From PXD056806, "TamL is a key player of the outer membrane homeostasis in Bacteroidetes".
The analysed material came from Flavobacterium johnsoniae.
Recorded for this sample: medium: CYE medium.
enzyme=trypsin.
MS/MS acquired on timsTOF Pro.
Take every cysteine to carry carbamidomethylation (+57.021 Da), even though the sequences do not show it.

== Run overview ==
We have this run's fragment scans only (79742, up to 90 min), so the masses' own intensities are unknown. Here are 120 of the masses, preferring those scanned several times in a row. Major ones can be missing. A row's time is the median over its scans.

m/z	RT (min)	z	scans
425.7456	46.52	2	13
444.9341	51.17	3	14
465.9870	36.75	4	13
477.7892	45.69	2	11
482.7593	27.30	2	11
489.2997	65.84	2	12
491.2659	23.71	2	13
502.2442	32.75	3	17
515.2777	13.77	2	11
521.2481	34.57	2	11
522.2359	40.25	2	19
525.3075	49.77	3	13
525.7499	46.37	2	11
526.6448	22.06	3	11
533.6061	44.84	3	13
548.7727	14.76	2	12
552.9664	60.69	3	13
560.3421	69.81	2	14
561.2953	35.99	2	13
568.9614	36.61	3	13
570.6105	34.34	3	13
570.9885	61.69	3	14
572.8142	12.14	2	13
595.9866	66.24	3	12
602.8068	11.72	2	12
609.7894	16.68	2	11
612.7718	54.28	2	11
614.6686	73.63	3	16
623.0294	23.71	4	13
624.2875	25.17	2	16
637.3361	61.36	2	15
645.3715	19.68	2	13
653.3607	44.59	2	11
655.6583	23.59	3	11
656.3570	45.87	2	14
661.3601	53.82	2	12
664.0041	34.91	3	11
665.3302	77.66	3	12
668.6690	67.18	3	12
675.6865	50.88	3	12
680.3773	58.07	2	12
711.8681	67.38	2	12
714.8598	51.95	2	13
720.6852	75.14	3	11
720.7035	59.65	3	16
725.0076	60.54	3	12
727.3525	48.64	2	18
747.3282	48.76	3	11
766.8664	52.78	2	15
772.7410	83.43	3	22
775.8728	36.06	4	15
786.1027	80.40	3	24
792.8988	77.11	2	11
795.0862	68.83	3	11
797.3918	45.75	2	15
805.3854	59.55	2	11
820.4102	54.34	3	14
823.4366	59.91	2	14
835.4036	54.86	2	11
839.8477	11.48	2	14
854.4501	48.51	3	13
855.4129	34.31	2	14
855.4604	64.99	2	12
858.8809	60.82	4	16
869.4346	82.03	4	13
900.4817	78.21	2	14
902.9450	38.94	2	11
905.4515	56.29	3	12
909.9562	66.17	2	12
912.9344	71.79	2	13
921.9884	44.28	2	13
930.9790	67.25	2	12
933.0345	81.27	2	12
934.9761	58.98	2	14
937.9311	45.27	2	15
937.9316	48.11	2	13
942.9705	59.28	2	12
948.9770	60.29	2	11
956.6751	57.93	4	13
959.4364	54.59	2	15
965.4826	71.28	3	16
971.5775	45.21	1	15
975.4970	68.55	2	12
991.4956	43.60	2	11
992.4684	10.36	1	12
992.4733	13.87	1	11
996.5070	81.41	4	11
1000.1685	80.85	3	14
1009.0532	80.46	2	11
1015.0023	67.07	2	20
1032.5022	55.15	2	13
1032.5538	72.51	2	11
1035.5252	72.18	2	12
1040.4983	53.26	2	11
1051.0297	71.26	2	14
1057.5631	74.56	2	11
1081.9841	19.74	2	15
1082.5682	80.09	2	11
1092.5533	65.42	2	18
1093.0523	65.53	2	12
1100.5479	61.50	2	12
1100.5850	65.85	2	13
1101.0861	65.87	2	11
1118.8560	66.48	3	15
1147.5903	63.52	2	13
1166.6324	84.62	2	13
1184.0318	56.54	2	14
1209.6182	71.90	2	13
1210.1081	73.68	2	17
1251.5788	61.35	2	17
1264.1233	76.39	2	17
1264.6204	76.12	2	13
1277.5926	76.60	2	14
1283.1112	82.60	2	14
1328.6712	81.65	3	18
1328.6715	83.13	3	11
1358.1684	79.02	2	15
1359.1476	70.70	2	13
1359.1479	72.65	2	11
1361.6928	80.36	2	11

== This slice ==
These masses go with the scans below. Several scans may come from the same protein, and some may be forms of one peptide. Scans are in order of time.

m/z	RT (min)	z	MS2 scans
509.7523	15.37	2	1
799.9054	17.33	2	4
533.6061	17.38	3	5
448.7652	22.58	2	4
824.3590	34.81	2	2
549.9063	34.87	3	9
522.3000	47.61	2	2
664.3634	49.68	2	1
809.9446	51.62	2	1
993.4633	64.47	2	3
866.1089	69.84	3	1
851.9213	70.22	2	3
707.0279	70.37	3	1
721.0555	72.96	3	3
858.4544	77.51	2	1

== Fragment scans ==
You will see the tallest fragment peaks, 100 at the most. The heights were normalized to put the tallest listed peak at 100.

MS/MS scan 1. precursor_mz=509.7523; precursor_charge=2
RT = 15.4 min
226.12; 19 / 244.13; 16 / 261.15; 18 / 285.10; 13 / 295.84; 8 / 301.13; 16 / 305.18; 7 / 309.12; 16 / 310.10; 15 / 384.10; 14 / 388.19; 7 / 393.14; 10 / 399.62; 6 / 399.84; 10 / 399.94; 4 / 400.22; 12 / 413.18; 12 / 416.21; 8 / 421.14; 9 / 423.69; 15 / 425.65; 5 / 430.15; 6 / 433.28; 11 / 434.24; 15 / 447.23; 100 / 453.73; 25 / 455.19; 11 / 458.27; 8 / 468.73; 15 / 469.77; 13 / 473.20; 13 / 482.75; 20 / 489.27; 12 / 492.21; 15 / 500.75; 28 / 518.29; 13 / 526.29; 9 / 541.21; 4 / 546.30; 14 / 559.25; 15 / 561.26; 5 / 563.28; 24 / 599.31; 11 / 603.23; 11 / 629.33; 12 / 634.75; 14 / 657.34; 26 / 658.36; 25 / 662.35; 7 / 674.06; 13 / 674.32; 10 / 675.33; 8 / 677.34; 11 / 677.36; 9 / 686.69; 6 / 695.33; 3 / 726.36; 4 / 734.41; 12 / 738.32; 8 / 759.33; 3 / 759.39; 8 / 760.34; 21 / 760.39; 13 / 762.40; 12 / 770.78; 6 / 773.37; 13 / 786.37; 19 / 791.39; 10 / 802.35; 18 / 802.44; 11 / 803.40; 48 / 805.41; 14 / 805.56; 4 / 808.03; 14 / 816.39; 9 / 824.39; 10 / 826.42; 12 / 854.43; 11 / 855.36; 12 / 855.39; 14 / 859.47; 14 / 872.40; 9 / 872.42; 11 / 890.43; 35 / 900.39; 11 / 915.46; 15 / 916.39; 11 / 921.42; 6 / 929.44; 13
Top hit: QSQEVWNK, very strong, 99%
Source protein: Glycoside hydrolase family 92 (Fjoh_2358, A5FHD9)
What each peak is: {"y(3)": 447.23, "y(6)": 803.40, "y(7)": 890.43, "precursor-18^2": 500.75, "y(5)-18": 657.34, "y(6)-17": 786.37, "y(2)": 261.15, "y(2)-17": 244.13, "y(4)": 546.30, "b(4)": 473.20, "b(7)-17": 855.36, "b(4)-18": 455.19, "y(7)-18": 872.42, "b(7)": 872.40, "y(5)": 675.33}

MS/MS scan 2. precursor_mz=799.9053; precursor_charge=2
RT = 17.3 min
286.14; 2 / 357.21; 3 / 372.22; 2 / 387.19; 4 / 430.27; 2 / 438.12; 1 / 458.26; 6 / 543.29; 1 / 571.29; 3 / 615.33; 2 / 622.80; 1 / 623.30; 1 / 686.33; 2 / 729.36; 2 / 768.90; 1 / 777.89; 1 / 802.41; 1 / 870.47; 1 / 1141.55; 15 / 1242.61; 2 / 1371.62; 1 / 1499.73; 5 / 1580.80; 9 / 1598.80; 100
Top hit: VKETPSLDDAGNQPK, very strong, 99%
Source protein: TonB-dependent receptor (Fjoh_2248, A5FHN6)
What each peak is: {"precursor": 1598.80, "y(11)": 1141.55, "b(4)": 458.26, "y(14)": 1499.73, "y(11)^2": 571.29, "y(12)": 1242.61, "y(3)": 372.22, "y(7)": 729.36, "a(4)": 430.27, "y(13)^2": 686.33, "y(13)": 1371.62, "y(5)": 543.29, "b(8)": 870.47}

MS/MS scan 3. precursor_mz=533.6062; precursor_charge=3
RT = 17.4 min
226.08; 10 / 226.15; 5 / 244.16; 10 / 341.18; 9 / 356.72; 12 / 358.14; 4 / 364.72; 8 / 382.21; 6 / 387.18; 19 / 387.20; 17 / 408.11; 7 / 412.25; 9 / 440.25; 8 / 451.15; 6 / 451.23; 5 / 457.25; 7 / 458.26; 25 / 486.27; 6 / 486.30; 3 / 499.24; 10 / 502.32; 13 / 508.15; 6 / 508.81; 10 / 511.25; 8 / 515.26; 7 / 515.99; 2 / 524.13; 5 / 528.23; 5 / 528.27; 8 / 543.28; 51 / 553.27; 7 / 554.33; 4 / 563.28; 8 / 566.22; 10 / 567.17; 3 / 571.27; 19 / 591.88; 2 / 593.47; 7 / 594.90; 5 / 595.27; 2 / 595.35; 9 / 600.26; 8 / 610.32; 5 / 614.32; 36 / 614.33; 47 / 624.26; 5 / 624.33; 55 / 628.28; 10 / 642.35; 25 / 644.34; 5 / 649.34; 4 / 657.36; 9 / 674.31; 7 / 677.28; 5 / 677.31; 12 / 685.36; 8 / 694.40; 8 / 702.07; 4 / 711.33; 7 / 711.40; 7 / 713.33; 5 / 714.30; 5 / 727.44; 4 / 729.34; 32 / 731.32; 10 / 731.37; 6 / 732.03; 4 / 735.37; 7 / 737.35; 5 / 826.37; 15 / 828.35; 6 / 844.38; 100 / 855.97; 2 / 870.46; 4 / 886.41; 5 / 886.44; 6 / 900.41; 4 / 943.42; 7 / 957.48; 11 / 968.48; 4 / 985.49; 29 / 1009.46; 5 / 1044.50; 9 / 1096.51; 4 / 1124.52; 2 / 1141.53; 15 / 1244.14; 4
The same neutral mass as scan 2, at another charge and at about the same time. Shared peaks include scan 2's b(4), b(8), y(5) and y(7).
Top hit: VKETPSLDDAGNQPK, very strong, 99%
Source protein: TonB-dependent receptor (Fjoh_2248, A5FHN6)
What each peak is: {"y(8)": 844.38, "b(6)-18": 624.33, "y(5)": 543.28, "y(6)": 614.32, "y(7)": 729.34, "b(9)": 985.49, "b(6)": 642.35, "b(4)": 458.26, "y(11)^2": 571.27, "y(11)": 1141.53, "y(8)-18": 826.37, "y(13)-18^2": 677.31, "y(9)": 957.48, "y(2)": 244.16, "y(10)": 1044.50, "b(4)-18": 440.25, "y(7)-18": 711.33, "y(4)": 486.27, "internal PSLDD": 528.23, "b(8)": 870.46, "b(11)-17": 1096.51, "y(11)-17": 1124.52}

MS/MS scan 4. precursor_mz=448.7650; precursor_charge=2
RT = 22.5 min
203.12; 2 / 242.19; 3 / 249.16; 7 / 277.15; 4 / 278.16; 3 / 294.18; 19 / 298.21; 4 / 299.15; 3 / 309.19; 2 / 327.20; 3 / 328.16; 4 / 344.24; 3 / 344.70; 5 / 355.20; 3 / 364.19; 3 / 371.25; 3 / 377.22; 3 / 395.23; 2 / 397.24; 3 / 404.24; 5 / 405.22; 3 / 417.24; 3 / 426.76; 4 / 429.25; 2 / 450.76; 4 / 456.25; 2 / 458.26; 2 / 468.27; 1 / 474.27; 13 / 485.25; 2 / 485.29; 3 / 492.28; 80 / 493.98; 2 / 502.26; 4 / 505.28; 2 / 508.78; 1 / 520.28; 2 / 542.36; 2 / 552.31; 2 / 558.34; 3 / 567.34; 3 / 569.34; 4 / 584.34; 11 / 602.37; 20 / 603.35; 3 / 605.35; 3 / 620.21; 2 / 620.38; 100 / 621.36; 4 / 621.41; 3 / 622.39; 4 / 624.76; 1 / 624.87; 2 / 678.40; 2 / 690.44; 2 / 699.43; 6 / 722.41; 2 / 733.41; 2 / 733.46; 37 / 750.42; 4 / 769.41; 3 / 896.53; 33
Top hit: YLKPTFK, very strong, 99%
Source protein: TonB-dependent receptor (Fjoh_2248, A5FHN6)
What each peak is: {"y(5)": 620.38, "y(4)": 492.28, "y(6)": 733.46, "precursor": 896.53, "y(5)-18": 602.37, "y(2)": 294.18, "y(4)-18": 474.27, "a(2)": 249.16, "b(6)": 750.42, "b(2)": 277.15, "internal LK": 242.19, "y(3)-18": 377.22, "b(5)": 603.35, "internal KPT": 327.20, "internal KPT-18": 309.19, "y(3)": 395.23, "b(6)-17": 733.41}

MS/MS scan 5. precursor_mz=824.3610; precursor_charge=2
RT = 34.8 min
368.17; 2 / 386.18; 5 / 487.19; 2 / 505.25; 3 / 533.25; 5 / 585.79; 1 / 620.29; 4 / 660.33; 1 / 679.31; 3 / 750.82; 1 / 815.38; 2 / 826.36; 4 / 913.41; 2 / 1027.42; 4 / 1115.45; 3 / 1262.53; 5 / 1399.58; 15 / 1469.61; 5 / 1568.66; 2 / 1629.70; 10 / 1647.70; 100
Top hit: FTHFSDSFSSSENR, very strong, 99%
Source protein: TonB-dependent receptor (Fjoh_2248, A5FHN6)
What each peak is: {"precursor": 1647.70, "y(12)": 1399.58, "b(4)": 533.25, "b(3)": 386.18, "y(11)": 1262.53, "y(7)": 826.36, "b(5)": 620.29, "y(10)": 1115.45, "y(6)": 679.31, "b(3)-18": 368.17, "y(8)": 913.41, "y(13)^2": 750.82}

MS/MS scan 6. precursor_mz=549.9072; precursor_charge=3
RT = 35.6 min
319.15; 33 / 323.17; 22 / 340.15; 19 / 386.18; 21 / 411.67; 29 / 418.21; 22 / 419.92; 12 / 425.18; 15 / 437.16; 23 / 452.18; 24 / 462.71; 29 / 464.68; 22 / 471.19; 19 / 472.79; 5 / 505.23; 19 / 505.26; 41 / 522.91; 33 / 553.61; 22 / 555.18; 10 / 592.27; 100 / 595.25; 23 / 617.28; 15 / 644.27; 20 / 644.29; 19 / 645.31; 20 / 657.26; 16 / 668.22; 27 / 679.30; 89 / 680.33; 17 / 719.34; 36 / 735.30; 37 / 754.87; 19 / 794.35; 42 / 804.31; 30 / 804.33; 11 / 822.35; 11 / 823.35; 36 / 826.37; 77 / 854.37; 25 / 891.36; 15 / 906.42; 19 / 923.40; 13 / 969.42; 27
Same neutral mass as scan 5, in a different charge state. The peaks in common include that scan's b(3), y(6) and y(7).
Top hit: FTHFSDSFSSSENR, very strong, 99%
Source protein: TonB-dependent receptor (Fjoh_2248, A5FHN6)
What each peak is: {"y(5)": 592.27, "y(6)": 679.30, "y(7)": 826.37, "a(7)": 794.35, "b(6)": 735.30, "b(7)^2": 411.67, "b(8)": 969.42, "y(3)": 418.21, "b(3)": 386.18, "y(6)^2": 340.15, "y(4)": 505.23, "b(7)": 822.35, "b(7)-18": 804.33}

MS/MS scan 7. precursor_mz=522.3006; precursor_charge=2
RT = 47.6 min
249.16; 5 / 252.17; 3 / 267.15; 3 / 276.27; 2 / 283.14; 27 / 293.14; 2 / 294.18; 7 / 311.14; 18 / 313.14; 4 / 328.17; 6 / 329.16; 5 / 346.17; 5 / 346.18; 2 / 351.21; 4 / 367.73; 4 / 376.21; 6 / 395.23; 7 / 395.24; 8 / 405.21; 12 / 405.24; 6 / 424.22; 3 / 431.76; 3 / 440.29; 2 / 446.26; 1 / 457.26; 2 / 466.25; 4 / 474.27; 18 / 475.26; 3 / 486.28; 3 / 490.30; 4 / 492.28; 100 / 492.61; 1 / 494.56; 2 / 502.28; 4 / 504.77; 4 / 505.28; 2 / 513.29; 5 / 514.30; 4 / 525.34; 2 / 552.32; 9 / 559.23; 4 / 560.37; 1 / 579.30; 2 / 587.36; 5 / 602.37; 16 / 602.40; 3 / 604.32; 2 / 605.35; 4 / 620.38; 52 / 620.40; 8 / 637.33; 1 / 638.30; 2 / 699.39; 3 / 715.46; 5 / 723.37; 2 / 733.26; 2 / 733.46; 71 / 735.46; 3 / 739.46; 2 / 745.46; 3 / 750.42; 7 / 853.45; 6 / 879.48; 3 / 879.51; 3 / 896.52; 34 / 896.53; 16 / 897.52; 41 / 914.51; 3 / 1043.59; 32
Against scan 4, the neutral mass is about 147.07 Da heavier. Recurring here: scan 4's y(2), y(3), y(4), y(5) and y(6). Shifted by that mass: that scan's b(2) to 424.22 (b(3) here), b(5) to 750.42 (b(6) here).
Top hit: FYLKPTFK, very strong, 99%
Source protein: TonB-dependent receptor (Fjoh_2248, A5FHN6)
What each peak is: {"y(4)": 492.28, "y(6)": 733.46, "y(5)": 620.38, "a(2)": 283.14, "b(2)": 311.14, "y(4)-18": 474.27, "y(5)-18": 602.37, "y(7)": 896.53, "b(4)": 552.32, "b(6)": 750.42, "y(3)": 395.23, "y(2)": 294.18, "precursor-18^2": 513.29, "y(6)-18": 715.46, "y(4)-17": 475.26, "y(7)-17": 879.51, "b(7)-18": 879.48, "b(3)": 424.22, "internal LKPT": 440.29}

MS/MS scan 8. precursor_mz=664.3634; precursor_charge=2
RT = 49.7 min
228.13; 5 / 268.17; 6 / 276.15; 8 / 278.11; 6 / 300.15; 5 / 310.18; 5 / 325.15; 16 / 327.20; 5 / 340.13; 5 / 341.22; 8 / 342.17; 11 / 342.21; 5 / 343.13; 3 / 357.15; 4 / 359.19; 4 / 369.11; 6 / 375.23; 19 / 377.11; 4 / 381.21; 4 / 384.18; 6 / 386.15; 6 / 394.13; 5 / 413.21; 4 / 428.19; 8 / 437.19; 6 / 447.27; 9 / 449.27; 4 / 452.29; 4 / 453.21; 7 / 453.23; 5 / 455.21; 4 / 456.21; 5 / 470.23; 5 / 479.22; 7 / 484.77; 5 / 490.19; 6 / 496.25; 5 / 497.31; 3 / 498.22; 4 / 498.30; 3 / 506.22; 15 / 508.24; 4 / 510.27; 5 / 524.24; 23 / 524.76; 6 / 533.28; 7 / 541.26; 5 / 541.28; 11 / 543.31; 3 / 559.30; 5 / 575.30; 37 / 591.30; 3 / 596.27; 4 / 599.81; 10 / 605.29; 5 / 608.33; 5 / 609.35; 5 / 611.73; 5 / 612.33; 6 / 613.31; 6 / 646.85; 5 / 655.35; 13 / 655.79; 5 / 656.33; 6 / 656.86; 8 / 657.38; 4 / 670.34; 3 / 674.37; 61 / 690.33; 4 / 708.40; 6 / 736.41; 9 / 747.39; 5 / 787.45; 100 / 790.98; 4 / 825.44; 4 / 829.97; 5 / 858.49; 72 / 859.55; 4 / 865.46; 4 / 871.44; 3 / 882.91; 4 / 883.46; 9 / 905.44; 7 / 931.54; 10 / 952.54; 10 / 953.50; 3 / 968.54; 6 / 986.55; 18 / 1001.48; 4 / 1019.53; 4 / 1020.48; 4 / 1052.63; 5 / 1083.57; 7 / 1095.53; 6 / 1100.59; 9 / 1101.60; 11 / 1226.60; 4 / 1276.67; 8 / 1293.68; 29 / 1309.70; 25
Top hit: LNNQAIVEAVEK, very strong, 99%
Source protein: Transketolase (SAMN05444388_10327, A0A1M5KEY9)
What each peak is: {"y(7)": 787.45, "y(8)": 858.49, "y(6)": 674.37, "y(5)": 575.30, "b(5)-17": 524.24, "y(3)": 375.23, "y(9)": 986.55, "b(3)-17": 325.15, "precursor-18^2": 655.35, "b(5)": 541.28, "b(3)": 342.17, "y(10) iso1": 1101.60, "y(10)": 1100.59, "b(7)-17": 736.41, "y(2)": 276.15, "internal NNQA": 428.19, "b(4)-17": 453.21, "y(10)-17": 1083.57, "y(9)-18": 968.54, "b(2)": 228.13, "b(4)": 470.23, "y(9)-18^2": 484.77, "b(8)-17": 865.46, "b(9)": 953.50}

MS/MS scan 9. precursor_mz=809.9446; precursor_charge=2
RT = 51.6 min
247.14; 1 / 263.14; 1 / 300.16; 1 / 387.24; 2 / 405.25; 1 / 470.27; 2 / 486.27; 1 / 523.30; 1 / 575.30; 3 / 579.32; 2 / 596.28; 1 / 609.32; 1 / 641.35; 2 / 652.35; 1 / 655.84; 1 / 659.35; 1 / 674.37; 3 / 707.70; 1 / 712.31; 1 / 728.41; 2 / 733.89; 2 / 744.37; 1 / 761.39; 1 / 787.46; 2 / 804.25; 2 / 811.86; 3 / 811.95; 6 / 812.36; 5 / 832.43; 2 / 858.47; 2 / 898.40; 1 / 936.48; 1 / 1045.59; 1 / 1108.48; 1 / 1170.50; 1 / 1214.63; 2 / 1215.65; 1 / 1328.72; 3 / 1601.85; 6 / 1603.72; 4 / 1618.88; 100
Relative to scan 8, this peptide measures about 291.16 Da heavier. The peaks in common include that scan's y(5), y(6) and y(7). Shifted by that mass: that scan's b(4) to 761.39 (b(6) here), b(5) to 832.43 (b(7) here).
Top hit: YKLNNQAIVEAVEK, strong, 90%
Source protein: Transketolase (SAMN05444388_10327, A0A1M5KEY9)
What each peak is: {"precursor": 1618.88, "y(5)": 575.30, "y(6)": 674.37, "y(7)": 787.46, "b(7)": 832.43, "y(13)^2": 728.41, "b(3)-18": 387.24, "y(11)": 1214.63, "y(12)-17^2": 655.84, "b(3)": 405.25, "b(6)-17": 744.37, "b(6)": 761.39}

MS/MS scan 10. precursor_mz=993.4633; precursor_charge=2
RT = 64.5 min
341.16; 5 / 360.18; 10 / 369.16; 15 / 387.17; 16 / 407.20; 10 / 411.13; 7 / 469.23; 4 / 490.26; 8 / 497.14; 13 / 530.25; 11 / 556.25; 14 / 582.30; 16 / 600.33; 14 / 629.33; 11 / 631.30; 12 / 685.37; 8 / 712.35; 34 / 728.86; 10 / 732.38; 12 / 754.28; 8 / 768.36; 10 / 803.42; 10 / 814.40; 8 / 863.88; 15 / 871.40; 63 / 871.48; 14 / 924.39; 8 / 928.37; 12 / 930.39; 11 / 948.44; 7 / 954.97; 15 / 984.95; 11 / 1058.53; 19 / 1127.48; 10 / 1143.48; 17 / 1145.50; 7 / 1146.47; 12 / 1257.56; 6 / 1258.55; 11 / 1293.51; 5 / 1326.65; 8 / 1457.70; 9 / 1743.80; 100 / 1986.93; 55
Top hit: MLPGMTVINTCDYNQTK, strong, 90%
Source protein: Transketolase (SAMN05444388_10327, A0A1M5KEY9)
What each peak is: {"y(15)^2": 871.40, "b(7)-18": 712.35, "b(10)": 1058.53, "y(9)": 1143.48, "y(7)": 928.37, "b(6)": 631.30, "precursor-17^2": 984.95, "b(5)": 530.25, "y(6)": 768.36, "y(4)": 490.26}

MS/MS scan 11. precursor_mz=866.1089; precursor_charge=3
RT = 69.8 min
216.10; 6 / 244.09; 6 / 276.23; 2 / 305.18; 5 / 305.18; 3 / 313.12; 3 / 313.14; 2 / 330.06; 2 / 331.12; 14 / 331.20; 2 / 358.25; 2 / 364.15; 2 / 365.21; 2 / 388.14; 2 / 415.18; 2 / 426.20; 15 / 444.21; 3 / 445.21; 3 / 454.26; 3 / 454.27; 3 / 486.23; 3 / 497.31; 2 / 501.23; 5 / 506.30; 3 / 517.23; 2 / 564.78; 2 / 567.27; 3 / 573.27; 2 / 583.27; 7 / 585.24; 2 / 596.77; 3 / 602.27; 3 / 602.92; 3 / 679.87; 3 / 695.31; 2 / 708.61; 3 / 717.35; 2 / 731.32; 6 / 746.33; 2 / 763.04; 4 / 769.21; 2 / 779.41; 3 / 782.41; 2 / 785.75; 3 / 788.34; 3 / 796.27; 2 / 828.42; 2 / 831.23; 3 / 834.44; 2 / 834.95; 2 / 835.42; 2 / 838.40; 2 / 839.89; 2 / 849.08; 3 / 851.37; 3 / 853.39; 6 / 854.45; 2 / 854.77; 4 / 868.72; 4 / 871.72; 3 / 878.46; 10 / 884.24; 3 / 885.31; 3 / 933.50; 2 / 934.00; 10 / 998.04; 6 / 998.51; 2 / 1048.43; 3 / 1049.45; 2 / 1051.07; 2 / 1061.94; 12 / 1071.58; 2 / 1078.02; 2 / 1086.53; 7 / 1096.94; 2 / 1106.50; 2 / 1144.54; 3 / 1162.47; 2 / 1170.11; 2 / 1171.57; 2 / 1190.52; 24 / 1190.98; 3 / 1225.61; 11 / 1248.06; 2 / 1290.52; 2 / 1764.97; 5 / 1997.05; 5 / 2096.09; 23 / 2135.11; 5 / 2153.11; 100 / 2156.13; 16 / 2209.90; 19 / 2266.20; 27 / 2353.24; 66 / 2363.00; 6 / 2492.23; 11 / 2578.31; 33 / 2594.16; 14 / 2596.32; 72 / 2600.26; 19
Top hit: NESIGTETVNVVKPYSPTISDAFK, very strong, 99%
Source protein: TonB-dependent receptor (Fjoh_2248, A5FHN6)
What each peak is: {"y(20)": 2153.11, "precursor": 2596.32, "y(22)": 2353.24, "y(21)": 2266.20, "y(19)": 2096.09, "b(4)-18": 426.20, "b(3)": 331.12, "y(11)": 1225.61, "y(8)": 878.46, "a(2)": 216.10, "y(18)^2": 998.04, "b(2)": 244.09, "b(7)": 731.32, "y(16)": 1764.97, "y(20)-18": 2135.11, "b(5)": 501.23, "b(3)-18": 313.12, "internal PYSP": 445.21, "b(11)": 1144.54, "b(4)": 444.21, "b(6)": 602.27, "y(5)": 567.27, "y(10)^2": 564.78, "b(6)-17": 585.24, "y(17)^2": 933.50, "y(3)": 365.21}

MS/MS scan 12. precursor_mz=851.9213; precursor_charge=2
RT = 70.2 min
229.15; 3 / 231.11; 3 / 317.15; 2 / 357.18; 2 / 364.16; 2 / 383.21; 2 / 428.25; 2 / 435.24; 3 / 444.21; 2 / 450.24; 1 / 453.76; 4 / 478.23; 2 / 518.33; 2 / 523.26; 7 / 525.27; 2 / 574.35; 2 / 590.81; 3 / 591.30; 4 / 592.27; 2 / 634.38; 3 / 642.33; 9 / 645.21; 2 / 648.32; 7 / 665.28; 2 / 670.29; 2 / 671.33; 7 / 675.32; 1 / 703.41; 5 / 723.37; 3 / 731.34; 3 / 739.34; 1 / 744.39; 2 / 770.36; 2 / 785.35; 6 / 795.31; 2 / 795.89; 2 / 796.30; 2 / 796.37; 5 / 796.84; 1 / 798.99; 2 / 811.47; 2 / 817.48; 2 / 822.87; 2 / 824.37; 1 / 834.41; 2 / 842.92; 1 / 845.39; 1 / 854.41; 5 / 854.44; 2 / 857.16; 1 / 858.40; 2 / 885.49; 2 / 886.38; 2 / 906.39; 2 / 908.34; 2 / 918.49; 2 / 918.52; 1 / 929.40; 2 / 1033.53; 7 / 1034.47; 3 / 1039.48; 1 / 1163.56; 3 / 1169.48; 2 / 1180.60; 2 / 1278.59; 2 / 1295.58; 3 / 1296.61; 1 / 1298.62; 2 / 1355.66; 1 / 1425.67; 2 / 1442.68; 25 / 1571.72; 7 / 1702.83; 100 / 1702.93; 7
Top hit: LFFDFDTNEGEKIK, very strong, 99%
Source protein: Glycoside hydrolase family 92 (Fjoh_2358, A5FHD9)
What each peak is: {"precursor": 1702.83, "y(12)": 1442.68, "y(11)^2": 648.32, "b(4)": 523.26, "y(13)-18": 1571.72, "y(9)": 1033.53, "b(6)": 785.35, "y(6)": 703.41, "y(10)-17": 1163.56, "b(13)-17^2": 770.36, "y(12)-17": 1425.67, "y(5)": 574.35, "internal EGEK": 444.21, "internal GEKI": 428.25, "y(11)-17": 1278.59, "y(8)": 918.49, "b(10)-17": 1169.48, "y(10)": 1180.60, "precursor-18^2": 842.92}

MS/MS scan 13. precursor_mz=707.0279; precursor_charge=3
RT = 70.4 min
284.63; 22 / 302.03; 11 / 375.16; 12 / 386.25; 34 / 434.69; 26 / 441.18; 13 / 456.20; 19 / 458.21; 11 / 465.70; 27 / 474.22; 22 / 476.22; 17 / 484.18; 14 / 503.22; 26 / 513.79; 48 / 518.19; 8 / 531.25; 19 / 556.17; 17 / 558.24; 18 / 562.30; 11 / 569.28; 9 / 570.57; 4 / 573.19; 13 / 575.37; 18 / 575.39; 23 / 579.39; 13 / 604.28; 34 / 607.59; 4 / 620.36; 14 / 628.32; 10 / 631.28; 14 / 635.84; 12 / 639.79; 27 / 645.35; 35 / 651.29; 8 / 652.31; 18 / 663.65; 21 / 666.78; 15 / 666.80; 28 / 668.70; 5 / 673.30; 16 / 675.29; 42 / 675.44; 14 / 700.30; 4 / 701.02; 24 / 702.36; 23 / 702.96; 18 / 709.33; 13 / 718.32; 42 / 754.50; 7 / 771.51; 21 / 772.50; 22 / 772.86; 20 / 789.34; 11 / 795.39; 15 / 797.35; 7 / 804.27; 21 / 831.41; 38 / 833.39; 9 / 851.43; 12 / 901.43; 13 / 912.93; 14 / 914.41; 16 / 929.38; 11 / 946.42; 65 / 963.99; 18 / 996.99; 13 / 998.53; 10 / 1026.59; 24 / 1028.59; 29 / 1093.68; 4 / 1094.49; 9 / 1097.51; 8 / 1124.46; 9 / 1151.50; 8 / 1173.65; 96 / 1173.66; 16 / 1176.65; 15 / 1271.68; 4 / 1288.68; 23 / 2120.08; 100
Top hit: KDMQTNLDFGT(-h2o)DPVITTLK, very weak, 25%; or KDMQTNLDFGTD(-h2o)PVITTLK, very weak, 15%
Source protein: TonB-dependent receptor (Fjoh_2248, A5FHN6), if the peptide is right
What each peak is (first sequence): {"y(11)": 1173.65, "b(8)": 946.42, "y(10)^2": 513.79, "b(6)": 718.32, "b(7)": 831.41, "b(5)": 604.28, "y(7)^2": 386.25, "precursor-18^3": 701.02, "y(10)": 1026.59, "y(12)": 1288.68, "y(7)": 771.51, "b(14)^2": 772.86, "y(5)": 575.37, "b(3)": 375.16, "y(12)-18^2": 635.84, "b(6)-18": 700.30}

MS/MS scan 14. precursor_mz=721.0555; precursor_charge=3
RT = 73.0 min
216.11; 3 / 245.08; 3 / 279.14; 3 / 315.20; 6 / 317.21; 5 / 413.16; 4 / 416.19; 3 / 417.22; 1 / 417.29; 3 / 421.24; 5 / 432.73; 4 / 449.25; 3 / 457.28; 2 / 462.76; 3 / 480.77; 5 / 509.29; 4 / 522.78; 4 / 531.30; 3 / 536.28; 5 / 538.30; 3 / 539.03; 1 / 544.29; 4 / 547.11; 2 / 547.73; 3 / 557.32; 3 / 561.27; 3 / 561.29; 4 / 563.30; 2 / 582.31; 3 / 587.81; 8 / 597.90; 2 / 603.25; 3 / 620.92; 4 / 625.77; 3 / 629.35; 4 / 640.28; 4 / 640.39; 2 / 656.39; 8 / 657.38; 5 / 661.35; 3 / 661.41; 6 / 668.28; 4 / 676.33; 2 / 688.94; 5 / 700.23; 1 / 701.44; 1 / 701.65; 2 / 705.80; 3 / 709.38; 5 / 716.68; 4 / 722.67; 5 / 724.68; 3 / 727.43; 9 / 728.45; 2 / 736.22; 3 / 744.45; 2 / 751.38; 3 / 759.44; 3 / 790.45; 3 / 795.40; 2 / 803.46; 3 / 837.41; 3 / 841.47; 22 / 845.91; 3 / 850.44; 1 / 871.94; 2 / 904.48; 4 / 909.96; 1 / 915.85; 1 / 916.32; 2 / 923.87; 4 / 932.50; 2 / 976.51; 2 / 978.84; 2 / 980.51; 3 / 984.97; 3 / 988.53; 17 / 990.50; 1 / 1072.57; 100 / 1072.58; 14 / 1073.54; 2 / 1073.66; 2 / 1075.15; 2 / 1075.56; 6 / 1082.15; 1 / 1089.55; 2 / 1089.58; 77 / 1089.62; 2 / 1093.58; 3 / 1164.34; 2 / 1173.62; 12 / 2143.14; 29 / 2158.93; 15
Top hit: FGRPVVANFTPADEPFVIGK, strong, 90%
Source protein: Transketolase (SAMN05444388_10327, A0A1M5KEY9)
What each peak is: {"y(10)": 1072.57, "b(10)": 1089.58, "b(8)": 841.47, "b(9)": 988.53, "y(11)": 1173.62, "b(7)": 727.43, "b(6)": 656.39, "b(8)^2": 421.24, "b(10)-18^2": 536.28, "b(12)^2": 629.35, "y(8)": 904.48, "b(14)^2": 751.38, "b(5)": 557.32, "internal DE": 245.08, "internal PFVI": 457.28}

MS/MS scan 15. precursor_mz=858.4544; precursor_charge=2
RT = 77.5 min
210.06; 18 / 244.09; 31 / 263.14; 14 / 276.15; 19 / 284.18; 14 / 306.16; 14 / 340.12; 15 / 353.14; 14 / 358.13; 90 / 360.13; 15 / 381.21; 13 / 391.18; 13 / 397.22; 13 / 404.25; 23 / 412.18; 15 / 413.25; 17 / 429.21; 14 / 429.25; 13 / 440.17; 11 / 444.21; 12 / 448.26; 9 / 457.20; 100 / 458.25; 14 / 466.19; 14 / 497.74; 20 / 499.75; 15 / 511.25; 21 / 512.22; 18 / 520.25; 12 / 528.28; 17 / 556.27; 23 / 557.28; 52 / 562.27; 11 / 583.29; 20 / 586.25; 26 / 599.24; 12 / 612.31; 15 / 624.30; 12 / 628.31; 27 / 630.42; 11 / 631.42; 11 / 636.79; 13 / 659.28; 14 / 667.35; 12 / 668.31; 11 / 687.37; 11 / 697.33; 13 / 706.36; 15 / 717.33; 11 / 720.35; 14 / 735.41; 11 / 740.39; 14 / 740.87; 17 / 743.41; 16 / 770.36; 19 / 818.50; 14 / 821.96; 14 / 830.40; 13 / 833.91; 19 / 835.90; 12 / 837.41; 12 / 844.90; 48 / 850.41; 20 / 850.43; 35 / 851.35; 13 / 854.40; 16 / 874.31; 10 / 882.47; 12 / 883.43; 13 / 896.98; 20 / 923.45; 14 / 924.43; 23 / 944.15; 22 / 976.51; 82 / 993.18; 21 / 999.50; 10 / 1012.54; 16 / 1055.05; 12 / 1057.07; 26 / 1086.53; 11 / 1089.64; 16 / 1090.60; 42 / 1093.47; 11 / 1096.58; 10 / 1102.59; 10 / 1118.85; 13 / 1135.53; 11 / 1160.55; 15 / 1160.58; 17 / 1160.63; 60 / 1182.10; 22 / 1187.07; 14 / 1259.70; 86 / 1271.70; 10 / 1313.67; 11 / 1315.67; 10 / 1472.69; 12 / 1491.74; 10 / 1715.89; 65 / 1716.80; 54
Top hit: NENVVALCADLIGSLK, strong, 90%
Source protein: Transketolase (SAMN05444388_10327, A0A1M5KEY9)
What each peak is: {"b(4)": 457.20, "b(3)": 358.13, "y(12)": 1259.70, "y(9)": 976.51, "precursor": 1715.89, "y(11)": 1160.63, "b(2)": 244.09, "b(5)": 556.27, "y(4)": 404.25, "b(3)-18": 340.12, "b(7)": 740.39, "a(4)": 429.21, "b(4)-17": 440.17, "y(6)": 630.42}

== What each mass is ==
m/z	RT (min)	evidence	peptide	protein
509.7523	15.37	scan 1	QSQEVWNK	Glycoside hydrolase family 92 (A5FHD9)
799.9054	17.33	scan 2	VKETPSLDDAGNQPK	TonB-dependent receptor (A5FHN6)
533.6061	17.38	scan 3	VKETPSLDDAGNQPK	TonB-dependent receptor (A5FHN6)
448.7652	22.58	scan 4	YLKPTFK	TonB-dependent receptor (A5FHN6)
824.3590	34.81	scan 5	FTHFSDSFSSSENR	TonB-dependent receptor (A5FHN6)
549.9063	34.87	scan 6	FTHFSDSFSSSENR	TonB-dependent receptor (A5FHN6)
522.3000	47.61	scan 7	FYLKPTFK	TonB-dependent receptor (A5FHN6)
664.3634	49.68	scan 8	LNNQAIVEAVEK	Transketolase (A0A1M5KEY9)
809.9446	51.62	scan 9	YKLNNQAIVEAVEK	Transketolase (A0A1M5KEY9)
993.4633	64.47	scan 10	MLPGMTVINTCDYNQTK	Transketolase (A0A1M5KEY9)
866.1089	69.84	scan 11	NESIGTETVNVVKPYSPTISDAFK	TonB-dependent receptor (A5FHN6)
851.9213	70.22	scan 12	LFFDFDTNEGEKIK	Glycoside hydrolase family 92 (A5FHD9)
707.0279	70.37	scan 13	KDMQTNLDFGT(-h2o)DPVITTLK (only a guess)	TonB-dependent receptor (A5FHN6), if the peptide is right
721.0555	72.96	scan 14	FGRPVVANFTPADEPFVIGK	Transketolase (A0A1M5KEY9)
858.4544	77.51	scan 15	NENVVALCADLIGSLK	Transketolase (A0A1M5KEY9)

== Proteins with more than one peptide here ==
- Scans 1 and 12: 2 peptides of Glycoside hydrolase family 92 (Fjoh_2358, A5FHD9). These scans cover residues 278-291 and 323-330 of its 778 residues.
- Scans 2, 3, 4, 5, 6, 7 and 11: 5 peptides of TonB-dependent receptor (Fjoh_2248, A5FHN6). These scans cover residues 28-66 and 236-257 of its 585 residues. Scan 13 may belong here too.
- Scans 8, 9, 10, 14 and 15: 5 peptides of Transketolase (SAMN05444388_10327, A0A1M5KEY9). These scans cover residues 27-42, 135-151, 168-187 and 299-312 of its 317 residues.